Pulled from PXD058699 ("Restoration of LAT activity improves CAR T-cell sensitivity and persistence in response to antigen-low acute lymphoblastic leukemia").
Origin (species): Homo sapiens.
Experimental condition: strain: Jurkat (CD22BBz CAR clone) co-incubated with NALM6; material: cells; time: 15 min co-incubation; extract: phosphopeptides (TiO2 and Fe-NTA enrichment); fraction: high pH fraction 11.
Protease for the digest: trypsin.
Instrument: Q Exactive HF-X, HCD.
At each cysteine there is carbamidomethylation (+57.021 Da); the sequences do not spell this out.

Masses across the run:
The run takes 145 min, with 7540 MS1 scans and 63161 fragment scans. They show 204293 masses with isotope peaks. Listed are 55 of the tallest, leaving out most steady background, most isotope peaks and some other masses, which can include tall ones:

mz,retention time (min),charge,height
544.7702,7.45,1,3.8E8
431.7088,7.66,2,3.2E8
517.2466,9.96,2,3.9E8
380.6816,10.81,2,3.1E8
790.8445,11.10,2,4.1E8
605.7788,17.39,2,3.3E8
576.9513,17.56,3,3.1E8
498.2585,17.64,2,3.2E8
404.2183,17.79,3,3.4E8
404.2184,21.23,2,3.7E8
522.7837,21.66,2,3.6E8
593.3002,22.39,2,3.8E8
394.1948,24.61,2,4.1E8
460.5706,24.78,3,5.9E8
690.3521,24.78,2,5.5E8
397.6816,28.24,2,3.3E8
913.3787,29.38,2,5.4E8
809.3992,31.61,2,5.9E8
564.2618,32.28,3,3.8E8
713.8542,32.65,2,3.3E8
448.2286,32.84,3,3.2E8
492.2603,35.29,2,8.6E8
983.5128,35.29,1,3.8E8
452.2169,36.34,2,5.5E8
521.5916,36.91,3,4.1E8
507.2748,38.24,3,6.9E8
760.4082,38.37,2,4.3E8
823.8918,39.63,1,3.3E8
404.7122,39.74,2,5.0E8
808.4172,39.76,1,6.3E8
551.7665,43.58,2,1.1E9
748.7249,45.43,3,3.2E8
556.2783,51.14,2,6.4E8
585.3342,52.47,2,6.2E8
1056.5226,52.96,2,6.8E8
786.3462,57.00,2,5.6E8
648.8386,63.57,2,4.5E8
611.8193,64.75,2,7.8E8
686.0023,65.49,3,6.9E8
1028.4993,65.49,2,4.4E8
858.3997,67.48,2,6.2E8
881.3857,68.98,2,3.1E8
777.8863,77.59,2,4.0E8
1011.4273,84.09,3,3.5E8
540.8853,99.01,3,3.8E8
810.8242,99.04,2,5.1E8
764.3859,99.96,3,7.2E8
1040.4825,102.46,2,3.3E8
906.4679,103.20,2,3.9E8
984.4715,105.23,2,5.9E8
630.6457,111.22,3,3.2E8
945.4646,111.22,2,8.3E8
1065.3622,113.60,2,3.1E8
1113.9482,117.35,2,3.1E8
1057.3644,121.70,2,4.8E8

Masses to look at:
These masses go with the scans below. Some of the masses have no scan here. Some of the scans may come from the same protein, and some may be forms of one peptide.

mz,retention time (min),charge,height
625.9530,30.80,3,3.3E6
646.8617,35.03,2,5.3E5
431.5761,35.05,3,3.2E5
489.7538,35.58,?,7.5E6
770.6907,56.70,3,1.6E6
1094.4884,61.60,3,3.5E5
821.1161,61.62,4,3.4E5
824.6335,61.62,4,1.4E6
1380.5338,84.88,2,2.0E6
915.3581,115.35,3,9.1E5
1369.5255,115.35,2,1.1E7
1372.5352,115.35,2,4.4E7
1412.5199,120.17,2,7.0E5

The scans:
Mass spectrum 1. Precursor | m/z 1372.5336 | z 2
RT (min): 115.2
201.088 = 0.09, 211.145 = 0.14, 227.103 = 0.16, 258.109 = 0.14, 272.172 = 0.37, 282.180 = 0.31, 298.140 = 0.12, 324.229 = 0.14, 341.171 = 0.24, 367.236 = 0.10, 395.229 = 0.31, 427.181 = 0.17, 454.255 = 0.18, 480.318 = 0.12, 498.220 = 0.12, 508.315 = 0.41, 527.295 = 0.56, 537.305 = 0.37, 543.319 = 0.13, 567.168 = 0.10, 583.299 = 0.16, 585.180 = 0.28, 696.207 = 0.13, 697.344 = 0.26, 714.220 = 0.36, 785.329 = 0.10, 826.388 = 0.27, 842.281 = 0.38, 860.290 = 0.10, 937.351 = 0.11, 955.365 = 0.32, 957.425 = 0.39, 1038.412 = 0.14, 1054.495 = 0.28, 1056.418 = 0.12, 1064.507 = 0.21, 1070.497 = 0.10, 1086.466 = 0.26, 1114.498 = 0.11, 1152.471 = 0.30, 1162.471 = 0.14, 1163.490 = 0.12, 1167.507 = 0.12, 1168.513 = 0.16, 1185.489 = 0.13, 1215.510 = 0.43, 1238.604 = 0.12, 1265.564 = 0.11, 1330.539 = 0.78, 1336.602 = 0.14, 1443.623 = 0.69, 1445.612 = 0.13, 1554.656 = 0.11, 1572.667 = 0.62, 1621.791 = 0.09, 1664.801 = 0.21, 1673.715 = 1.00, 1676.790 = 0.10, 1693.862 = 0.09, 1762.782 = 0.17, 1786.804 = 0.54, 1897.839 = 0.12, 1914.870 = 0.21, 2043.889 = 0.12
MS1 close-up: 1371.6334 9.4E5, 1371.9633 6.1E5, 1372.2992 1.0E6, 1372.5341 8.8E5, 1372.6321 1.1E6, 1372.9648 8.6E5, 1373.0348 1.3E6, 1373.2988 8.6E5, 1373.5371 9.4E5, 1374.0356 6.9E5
Putative peptide: S(ph)SSDDEEQLTELDEEMENEICR(+6), 0.45; else SSS(ph)DDEEQLTELDEEMENEICR(+6), 0.30; else SS(ph)SDDEEQLTELDEEMENEICR(+6), 0.25
The fragments leave the site open.
Peak identities, assuming the first:
mz,ion
1673.715,y13
1330.539,y10
1443.623,y11
1572.667,y12
1786.804,y14
1215.510,y9
957.425,y7
826.388,y6
1086.466,y8
697.344,y5
341.171,y2
1914.870,y15
454.255,y3
583.299,y4
258.109,int EQ
1897.839,y15-17
2043.889,y16
1554.656,y12-18
860.290,b8-98

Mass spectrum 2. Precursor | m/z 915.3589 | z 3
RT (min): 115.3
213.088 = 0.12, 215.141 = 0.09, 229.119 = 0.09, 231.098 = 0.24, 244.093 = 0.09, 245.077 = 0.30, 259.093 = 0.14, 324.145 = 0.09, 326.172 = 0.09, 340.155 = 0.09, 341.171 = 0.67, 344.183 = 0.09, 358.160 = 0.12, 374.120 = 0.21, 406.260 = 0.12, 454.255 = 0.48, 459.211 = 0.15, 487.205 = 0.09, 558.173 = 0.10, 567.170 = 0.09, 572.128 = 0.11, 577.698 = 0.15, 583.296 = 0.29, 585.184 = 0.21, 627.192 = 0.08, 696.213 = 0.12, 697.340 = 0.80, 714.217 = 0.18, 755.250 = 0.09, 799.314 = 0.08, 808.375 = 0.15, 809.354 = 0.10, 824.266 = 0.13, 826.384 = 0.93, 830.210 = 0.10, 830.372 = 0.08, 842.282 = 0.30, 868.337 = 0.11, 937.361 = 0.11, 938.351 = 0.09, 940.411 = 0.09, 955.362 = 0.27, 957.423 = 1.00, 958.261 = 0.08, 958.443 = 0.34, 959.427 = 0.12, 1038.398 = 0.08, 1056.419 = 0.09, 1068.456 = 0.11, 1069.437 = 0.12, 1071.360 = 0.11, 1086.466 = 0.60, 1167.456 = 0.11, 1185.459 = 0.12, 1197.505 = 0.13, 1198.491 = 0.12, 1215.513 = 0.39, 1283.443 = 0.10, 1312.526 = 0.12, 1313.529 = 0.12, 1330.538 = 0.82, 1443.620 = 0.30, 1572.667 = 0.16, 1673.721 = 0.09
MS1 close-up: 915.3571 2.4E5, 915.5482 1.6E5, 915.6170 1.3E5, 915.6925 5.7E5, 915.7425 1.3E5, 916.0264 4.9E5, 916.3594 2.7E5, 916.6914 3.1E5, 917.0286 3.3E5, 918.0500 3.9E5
Putative peptide: SS(ph)SDDEEQLTELDEEMENEICR(+6), 0.50; else SSS(ph)DDEEQLTELDEEMENEICR(+6), 0.40; else S(ph)SSDDEEQLTELDEEMENEICR(+6), 0.10
The fragments leave the site open.
Peak identities, assuming the first:
mz,ion
957.423,y7
826.384,y6
1330.538,y10
697.340,y5
341.171,y2
1086.466,y8
454.255,y3
1215.513,y9
245.077,int DE
1443.620,y11
583.296,y4
231.098,int TE
374.120,int DEE
1572.667,y12
808.375,y6-18
459.211,int TELD
259.093,int EE
1197.505,y9-18
1069.437,y8-17
1313.529,y10-18 M+1
358.160,int ELD
1198.491,y9-17
213.088,int TE-18
1312.526,y10-18
1068.456,y8-18
572.128,b5
1071.360,b9
809.354,y6-17
830.210,b7
1283.443,b11-18
487.205,int ELDE
244.093,b3-98
326.172,int LTE-18
229.119,int LD
215.141,int LT
344.183,int LTE
324.145,y2-17
1673.721,y13
958.261,b8

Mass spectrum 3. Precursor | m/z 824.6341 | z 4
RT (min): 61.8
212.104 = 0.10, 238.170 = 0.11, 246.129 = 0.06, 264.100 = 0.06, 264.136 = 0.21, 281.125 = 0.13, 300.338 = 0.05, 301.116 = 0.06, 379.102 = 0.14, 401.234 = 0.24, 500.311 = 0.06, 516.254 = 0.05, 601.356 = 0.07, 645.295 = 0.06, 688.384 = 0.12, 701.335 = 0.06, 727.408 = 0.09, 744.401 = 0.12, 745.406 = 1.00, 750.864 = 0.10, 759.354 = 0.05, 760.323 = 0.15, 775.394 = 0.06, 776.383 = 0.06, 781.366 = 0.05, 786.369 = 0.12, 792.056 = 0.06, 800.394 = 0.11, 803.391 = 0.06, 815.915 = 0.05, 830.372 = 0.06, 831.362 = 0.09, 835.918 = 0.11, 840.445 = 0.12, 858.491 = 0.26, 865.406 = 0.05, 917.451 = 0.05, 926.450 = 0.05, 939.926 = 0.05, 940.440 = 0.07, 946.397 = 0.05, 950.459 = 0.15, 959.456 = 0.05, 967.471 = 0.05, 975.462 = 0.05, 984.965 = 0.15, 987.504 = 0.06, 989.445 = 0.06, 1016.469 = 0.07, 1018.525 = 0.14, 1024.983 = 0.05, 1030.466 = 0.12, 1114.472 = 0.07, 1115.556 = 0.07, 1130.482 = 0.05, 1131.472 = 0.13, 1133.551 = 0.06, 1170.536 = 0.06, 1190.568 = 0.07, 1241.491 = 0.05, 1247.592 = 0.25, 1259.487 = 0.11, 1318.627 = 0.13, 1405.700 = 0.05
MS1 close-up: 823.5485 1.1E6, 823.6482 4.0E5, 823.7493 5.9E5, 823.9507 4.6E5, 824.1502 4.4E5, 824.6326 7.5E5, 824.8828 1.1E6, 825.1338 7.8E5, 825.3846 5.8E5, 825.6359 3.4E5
Putative peptide: NPS(ph)PPPPGR(+6)DK(+4)EEEEEVAGGDCIGSTVYSK(+4), 0.99
Peak identities:
mz,ion
745.406,y7
858.491,y8
1247.592,y12
401.234,y3
379.102,b3
1018.525,y9
281.125,b3-98
1318.627,y13
688.384,y6
238.170,y2
212.104,b2
1190.568,y11
1016.469,b18-17^2
601.356,y5
1133.551,y10
989.445,b17^2
500.311,y4
301.116,int AGGD
1170.536,b22-98^2
1024.983,b18^2
939.926,b16^2
1130.482,b21-18^2

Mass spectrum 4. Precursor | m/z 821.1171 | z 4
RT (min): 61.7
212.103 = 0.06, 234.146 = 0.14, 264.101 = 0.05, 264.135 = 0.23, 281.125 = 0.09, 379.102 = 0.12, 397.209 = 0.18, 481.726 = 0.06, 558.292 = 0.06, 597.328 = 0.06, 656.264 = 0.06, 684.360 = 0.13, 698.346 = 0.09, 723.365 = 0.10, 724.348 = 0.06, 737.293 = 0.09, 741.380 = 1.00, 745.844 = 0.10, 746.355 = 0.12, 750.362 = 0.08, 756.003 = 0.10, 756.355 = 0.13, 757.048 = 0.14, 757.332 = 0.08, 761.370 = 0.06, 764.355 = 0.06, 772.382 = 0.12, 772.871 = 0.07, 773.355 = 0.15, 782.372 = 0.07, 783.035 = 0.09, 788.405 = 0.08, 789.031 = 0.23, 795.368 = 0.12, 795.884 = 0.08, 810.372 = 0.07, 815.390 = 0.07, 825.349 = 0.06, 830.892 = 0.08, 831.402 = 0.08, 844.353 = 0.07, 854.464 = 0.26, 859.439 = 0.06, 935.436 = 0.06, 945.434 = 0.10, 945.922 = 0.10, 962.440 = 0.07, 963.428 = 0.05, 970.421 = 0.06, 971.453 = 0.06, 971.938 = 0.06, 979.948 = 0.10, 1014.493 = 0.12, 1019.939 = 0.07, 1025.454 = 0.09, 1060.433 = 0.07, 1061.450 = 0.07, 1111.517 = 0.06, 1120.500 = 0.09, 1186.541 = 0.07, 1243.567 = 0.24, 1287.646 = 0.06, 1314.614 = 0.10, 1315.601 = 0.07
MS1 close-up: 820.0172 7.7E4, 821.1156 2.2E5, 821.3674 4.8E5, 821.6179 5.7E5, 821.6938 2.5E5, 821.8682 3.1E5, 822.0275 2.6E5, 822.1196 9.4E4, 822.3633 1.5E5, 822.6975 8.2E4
Putative peptide: NPS(ph)PPPPGRDKEEEEEVAGGDCIGSTVYSK, 0.90
Peak identities:
mz,ion
741.380,y7
854.464,y8
1243.567,y12
397.209,y3
234.146,y2
684.360,y6
1014.493,y9
379.102,b3
1314.614,y13
723.365,y7-18
281.125,b3-98
1019.939,b18^2
962.440,b9-18
1186.541,y11
724.348,y7-17
212.103,b2
935.436,b17-98^2
597.328,y5
1111.517,y10-18

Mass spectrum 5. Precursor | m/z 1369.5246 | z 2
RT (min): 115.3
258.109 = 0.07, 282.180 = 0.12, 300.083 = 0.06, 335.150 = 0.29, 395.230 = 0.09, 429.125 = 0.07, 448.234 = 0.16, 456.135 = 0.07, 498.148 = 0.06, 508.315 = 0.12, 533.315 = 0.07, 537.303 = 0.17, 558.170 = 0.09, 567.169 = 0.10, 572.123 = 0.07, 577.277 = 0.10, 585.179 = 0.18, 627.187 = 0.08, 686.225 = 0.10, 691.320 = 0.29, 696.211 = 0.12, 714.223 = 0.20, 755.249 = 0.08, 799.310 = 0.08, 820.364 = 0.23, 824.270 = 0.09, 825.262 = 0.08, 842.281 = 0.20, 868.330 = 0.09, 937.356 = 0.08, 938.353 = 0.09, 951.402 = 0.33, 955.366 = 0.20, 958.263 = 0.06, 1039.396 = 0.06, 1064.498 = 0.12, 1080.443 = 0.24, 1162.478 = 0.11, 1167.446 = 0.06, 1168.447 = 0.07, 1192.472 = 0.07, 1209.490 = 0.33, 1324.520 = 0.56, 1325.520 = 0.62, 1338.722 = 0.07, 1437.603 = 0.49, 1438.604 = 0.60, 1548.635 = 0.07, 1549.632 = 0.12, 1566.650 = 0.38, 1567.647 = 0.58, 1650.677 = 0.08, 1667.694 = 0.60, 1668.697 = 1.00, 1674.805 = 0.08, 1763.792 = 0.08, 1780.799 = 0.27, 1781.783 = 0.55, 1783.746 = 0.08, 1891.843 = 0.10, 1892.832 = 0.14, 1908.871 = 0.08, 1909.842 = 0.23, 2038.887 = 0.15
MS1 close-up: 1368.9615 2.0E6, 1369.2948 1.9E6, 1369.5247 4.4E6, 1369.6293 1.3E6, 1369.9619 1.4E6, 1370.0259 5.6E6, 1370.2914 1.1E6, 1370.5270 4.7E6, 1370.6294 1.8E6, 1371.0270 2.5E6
Putative peptide: S(ph)SSDDEEQLTELDEEMENEICR, 0.50; else SSS(ph)DDEEQLTELDEEMENEICR, 0.25; else SS(ph)SDDEEQLTELDEEMENEICR, 0.25
The fragments leave the site open.
Peak identities, assuming the first:
mz,ion
1668.697,y13 M+1
1325.520,y10 M+1
1438.604,y11 M+1
1667.694,y13
1567.647,y12 M+1
1324.520,y10
1437.603,y11
1566.650,y12
951.402,y7
1209.490,y9
335.150,y2
691.320,y5
1080.443,y8
820.364,y6
448.234,y3
1549.632,y12-17
577.277,y4
1650.677,y13-17
1548.635,y12-18
1192.472,y9-17
572.123,b5
958.263,b8

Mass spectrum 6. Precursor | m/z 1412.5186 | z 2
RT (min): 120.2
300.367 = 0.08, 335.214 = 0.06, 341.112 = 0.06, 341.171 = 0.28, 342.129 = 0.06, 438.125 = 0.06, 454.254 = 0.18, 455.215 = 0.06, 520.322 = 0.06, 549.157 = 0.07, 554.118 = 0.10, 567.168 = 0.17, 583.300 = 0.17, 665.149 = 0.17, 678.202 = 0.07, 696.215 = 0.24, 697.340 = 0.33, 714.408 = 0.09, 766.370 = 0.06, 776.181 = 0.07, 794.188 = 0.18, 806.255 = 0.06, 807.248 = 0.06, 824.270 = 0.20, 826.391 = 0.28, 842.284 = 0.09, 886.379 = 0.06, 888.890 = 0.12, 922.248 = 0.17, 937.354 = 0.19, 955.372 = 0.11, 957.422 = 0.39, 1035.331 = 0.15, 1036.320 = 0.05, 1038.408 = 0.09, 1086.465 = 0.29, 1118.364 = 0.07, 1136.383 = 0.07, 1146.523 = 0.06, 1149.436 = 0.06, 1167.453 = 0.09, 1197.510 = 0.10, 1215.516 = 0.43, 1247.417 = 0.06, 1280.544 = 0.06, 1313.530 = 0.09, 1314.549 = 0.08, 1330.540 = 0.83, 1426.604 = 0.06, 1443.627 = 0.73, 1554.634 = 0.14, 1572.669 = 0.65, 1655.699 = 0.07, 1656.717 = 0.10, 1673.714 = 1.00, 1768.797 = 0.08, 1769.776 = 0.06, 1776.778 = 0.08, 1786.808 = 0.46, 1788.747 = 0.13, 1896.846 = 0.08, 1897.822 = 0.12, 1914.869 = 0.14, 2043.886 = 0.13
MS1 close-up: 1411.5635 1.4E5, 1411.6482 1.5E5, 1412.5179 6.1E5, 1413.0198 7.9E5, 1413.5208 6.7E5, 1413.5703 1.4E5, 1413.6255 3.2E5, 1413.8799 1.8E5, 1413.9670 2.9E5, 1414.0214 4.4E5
Putative peptide: SS(ph)S(ph)DDEEQLTELDEEMENEICR(+6), 0.65; else S(ph)SS(ph)DDEEQLTELDEEMENEICR(+6), 0.15; else S(ph)S(ph)SDDEEQLTELDEEMENEICR(+6), 0.15
The fragments leave the site open.
Peak identities, assuming the first:
mz,ion
1673.714,y13
1330.540,y10
1443.627,y11
1572.669,y12
1786.808,y14
1215.516,y9
957.422,y7
697.340,y5
1086.465,y8
341.171,y2
826.391,y6
454.254,y3
583.300,y4
1914.869,y15
1554.634,y12-18
2043.886,y16
1897.822,y15-17
1197.510,y9-18
554.118,b5-98
1313.530,y10-17
1768.797,y14-18
1896.846,y15-18
1655.699,y13-18
1769.776,y14-17
1426.604,y11-17

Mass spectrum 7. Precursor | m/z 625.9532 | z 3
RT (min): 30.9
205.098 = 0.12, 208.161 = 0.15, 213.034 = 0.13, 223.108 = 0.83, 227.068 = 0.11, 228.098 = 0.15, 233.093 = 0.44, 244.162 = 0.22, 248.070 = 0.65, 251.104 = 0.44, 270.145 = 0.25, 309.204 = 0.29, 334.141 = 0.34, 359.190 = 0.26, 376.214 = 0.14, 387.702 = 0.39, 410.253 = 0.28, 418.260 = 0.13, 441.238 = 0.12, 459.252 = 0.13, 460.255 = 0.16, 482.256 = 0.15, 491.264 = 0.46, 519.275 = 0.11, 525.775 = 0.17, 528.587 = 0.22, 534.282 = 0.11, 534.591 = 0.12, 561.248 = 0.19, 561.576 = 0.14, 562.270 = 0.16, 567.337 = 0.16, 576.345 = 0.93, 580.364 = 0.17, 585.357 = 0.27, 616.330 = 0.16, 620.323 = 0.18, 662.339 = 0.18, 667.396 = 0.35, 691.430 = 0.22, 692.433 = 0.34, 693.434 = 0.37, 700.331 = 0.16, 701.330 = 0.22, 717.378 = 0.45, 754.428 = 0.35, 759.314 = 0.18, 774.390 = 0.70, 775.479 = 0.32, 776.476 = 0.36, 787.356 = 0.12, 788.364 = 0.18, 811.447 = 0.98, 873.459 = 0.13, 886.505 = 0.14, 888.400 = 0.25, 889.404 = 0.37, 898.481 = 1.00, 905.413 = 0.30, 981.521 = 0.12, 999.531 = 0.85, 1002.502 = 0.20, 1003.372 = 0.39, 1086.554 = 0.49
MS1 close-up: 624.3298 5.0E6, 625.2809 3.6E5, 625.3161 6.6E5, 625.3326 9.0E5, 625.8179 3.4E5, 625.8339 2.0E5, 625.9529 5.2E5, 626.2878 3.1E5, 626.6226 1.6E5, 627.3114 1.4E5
Putative peptide: R(+6)SNS(ph)EVEDVGPTSHNR(+6), 0.70; else R(+6)S(ph)NSEVEDVGPTSHNR(+6), 0.20
The fragments leave the site open.
Peak identities, assuming the first:
mz,ion
774.390,y7
717.378,y6
387.702,y7^2
905.413,b8-98
359.190,y6^2
759.314,b6
620.323,y5
562.270,b5-98
873.459,y8
519.275,y4

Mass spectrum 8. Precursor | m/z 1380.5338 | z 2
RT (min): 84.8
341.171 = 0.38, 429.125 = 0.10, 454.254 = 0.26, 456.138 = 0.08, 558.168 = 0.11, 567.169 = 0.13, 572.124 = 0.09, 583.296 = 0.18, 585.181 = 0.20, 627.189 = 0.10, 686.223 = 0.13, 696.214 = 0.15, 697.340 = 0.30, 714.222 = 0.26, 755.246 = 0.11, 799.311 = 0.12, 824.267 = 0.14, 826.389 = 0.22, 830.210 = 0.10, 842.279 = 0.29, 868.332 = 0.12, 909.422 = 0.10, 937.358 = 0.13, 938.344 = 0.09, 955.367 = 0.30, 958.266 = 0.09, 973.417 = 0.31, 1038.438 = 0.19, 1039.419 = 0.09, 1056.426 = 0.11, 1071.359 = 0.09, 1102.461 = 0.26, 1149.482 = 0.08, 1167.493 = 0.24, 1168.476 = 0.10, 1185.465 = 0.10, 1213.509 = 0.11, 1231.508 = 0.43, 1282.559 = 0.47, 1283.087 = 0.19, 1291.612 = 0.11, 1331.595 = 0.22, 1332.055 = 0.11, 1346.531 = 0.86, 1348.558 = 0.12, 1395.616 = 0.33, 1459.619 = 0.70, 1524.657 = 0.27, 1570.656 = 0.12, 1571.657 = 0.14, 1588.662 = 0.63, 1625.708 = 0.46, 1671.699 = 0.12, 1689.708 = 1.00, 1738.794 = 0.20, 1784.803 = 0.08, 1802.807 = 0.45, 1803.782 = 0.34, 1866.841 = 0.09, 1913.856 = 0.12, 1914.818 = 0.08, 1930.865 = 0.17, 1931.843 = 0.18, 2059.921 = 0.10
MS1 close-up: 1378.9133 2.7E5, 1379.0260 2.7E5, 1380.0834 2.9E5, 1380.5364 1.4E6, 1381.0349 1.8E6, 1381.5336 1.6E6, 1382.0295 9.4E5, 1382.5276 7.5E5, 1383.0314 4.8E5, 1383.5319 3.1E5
Putative peptide: SSS(ph)DDEEQLTELDEEM(ox)ENEICR(+6), 0.45; else SS(ph)SDDEEQLTELDEEM(ox)ENEICR(+6), 0.35; else S(ph)SSDDEEQLTELDEEM(ox)ENEICR(+6), 0.15
The fragments leave the site open.
Peak identities, assuming the first:
mz,ion
1689.708,y13
1346.531,y10
1459.619,y11
1588.662,y12
1625.708,y13-64
1802.807,y14
1231.508,y9
341.171,y2
1395.616,y11-64
973.417,y7
697.340,y5
1524.657,y12-64
454.254,y3
1102.461,y8
826.389,y6
1738.794,y14-64
583.296,y4
1930.865,y15
1571.657,y12-18 M+1
1671.699,y13-18
1570.656,y12-18
1213.509,y9-18
909.422,y7-64
830.210,b7
572.124,b5
958.266,b8
1866.841,y15-64
1071.359,b9
1784.803,y14-18

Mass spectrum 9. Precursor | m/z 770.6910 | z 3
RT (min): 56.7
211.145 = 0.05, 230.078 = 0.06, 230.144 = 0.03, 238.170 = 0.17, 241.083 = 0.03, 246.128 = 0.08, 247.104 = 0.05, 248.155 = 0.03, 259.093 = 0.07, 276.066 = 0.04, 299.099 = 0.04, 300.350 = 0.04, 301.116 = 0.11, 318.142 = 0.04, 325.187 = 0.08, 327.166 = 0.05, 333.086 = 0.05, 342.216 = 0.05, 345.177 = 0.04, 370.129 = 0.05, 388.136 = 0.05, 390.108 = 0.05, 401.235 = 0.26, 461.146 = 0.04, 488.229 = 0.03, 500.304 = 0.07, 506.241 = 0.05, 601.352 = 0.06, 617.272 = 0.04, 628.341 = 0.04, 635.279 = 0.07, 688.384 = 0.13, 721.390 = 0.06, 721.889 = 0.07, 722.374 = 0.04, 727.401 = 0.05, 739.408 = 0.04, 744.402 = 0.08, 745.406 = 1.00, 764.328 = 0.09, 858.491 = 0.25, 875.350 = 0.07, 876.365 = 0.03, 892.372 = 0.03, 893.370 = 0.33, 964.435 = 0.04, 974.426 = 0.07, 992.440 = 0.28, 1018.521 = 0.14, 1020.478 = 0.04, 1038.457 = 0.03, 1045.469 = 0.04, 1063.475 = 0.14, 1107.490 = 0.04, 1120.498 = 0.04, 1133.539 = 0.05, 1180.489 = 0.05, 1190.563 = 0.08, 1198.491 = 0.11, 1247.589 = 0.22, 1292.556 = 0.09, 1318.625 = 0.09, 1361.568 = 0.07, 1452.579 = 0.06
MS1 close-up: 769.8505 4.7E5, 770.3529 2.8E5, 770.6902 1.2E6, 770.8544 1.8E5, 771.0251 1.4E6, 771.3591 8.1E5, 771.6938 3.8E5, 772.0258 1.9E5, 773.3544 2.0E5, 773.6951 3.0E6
Against scan 3, the neutral mass is about 985.46 Da lighter. The peaks in common include scan 3's y6, y7, y8, y9, y10, y11, y12 and y13.
Putative peptide: DK(+4)EEEEEVAGGDCIGSTVYSK(+4), 0.99
Peak identities:
mz,ion
745.406,y7
893.370,b7
992.440,b8
401.235,y3
858.491,y8
1247.589,y12
238.170,y2
1063.475,b9
1018.521,y9
688.384,y6
301.116,int AGGD
1318.625,y13
1292.556,b12
764.328,b6
1190.563,y11
500.304,y4
259.093,int EE
635.279,b5
974.426,b8-18
601.352,y5
1452.579,b13
230.078,int GGD
506.241,b4
390.108,int GGDC
1133.539,y10
727.401,y7-18
333.086,int GDC
388.136,int EEE
345.177,int GSTV
1045.469,b9-18
318.142,b5^2
276.066,int DC
617.272,b5-18
1120.498,b10
241.083,int EE-18
488.229,b4-18
230.144,b2-18
248.155,b2

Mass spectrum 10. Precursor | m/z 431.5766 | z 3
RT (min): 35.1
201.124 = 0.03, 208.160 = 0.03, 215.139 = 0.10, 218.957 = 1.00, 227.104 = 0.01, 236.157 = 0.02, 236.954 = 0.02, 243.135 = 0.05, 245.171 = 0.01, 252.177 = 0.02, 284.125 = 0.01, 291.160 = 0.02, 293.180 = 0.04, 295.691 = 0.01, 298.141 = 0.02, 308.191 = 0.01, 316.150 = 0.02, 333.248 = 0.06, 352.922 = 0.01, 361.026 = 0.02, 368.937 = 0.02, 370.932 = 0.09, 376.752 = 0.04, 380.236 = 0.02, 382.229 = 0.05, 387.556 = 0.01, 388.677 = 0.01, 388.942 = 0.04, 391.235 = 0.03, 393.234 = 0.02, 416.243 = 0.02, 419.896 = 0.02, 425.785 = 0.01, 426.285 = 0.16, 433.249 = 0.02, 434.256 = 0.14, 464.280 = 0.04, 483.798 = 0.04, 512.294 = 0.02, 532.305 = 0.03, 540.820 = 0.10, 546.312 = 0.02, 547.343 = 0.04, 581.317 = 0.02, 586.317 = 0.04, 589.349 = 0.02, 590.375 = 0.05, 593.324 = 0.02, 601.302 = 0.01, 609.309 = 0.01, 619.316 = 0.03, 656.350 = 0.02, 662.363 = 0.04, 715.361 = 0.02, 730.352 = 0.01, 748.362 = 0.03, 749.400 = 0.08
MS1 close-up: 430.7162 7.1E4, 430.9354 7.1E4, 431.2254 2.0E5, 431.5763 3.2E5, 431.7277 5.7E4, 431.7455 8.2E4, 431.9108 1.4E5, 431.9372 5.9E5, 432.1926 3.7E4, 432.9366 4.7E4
Putative peptide: DPNDVR(+6)PIQAR(+6), 0.99
Peak identities:
mz,ion
426.285,y7^2
540.820,y9^2
590.375,y5
483.798,y8^2
376.752,y6^2
532.305,y9-17^2
252.177,y2
380.236,y3
393.234,y10^3
589.349,y10^2
295.691,y5^2

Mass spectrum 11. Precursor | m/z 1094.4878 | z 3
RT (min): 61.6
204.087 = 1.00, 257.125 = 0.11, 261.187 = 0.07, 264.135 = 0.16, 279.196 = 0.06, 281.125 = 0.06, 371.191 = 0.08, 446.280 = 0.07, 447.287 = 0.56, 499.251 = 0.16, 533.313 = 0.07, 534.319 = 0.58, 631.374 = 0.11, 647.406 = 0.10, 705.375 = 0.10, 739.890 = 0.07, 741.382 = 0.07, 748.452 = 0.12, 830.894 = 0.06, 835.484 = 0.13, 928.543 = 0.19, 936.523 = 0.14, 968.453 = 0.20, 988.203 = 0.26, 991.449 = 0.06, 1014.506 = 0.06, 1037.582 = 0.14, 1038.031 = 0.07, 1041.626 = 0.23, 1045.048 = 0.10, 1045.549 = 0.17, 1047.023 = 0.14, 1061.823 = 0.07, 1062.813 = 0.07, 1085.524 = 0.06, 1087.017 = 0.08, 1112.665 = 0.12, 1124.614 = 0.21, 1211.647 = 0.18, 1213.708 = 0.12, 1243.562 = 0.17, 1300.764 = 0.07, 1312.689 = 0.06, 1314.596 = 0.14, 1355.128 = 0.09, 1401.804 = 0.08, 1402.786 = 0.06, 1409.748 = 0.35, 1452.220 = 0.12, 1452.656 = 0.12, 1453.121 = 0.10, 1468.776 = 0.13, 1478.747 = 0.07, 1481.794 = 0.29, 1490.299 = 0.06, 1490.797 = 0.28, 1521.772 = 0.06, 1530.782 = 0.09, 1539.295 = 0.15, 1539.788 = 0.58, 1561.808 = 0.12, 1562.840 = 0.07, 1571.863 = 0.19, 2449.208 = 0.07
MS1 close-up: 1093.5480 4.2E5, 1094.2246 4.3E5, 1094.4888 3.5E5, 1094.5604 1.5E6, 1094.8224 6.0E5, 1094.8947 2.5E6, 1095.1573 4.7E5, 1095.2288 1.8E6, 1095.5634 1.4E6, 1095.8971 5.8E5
The same neutral mass as scan 4, at another charge and at about the same time. The peaks in common include scan 4's y7, y9, y12 and y13.
Putative peptide: NPS(ph)PPPPGRDKEEEEEVAGGDCIGSTVYSK, 0.60; else anything else, 0.40
Peak identities:
mz,ion
968.453,y27^3
1243.562,y12
499.251,b10-98^2
1314.596,y13
1355.128,y25^2
371.191,y7^2
1061.823,precursor-98^3
741.382,y7
281.125,b3-98
1014.506,y9

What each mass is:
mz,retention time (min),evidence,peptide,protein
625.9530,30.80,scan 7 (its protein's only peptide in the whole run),R(+6)SNS(ph)EVEDVGPTSHNR(+6) (site uncertain),DDX10 (rests on one peptide)
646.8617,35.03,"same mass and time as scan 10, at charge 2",DPNDVR(+6)PIQAR(+6),PNN
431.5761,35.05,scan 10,DPNDVR(+6)PIQAR(+6),PNN
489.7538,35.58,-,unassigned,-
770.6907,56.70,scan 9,DK(+4)EEEEEVAGGDCIGSTVYSK(+4),SAAL1
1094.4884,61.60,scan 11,NPS(ph)PPPPGRDKEEEEEVAGGDCIGSTVYSK (uncertain),"SAAL1, if the peptide is right"
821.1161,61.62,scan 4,NPS(ph)PPPPGRDKEEEEEVAGGDCIGSTVYSK,SAAL1
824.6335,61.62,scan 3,NPS(ph)PPPPGR(+6)DK(+4)EEEEEVAGGDCIGSTVYSK(+4),SAAL1
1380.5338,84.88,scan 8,SSS(ph)DDEEQLTELDEEM(ox)ENEICR(+6) (site uncertain),SAAL1
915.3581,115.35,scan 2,SS(ph)SDDEEQLTELDEEMENEICR(+6) (site uncertain),SAAL1
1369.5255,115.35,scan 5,S(ph)SSDDEEQLTELDEEMENEICR (site uncertain),SAAL1
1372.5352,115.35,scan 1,S(ph)SSDDEEQLTELDEEMENEICR(+6) (site uncertain),SAAL1
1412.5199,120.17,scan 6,SS(ph)S(ph)DDEEQLTELDEEMENEICR(+6) (site uncertain),SAAL1

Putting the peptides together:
- Scans 1, 2, 3, 4, 5, 6, 8 and 9: 3 peptides of Protein SAAL1 (SAAL1, Q96ER3). These scans cover residues 4-33 and 54-75 of its 474 residues. Scan 11 may belong here too.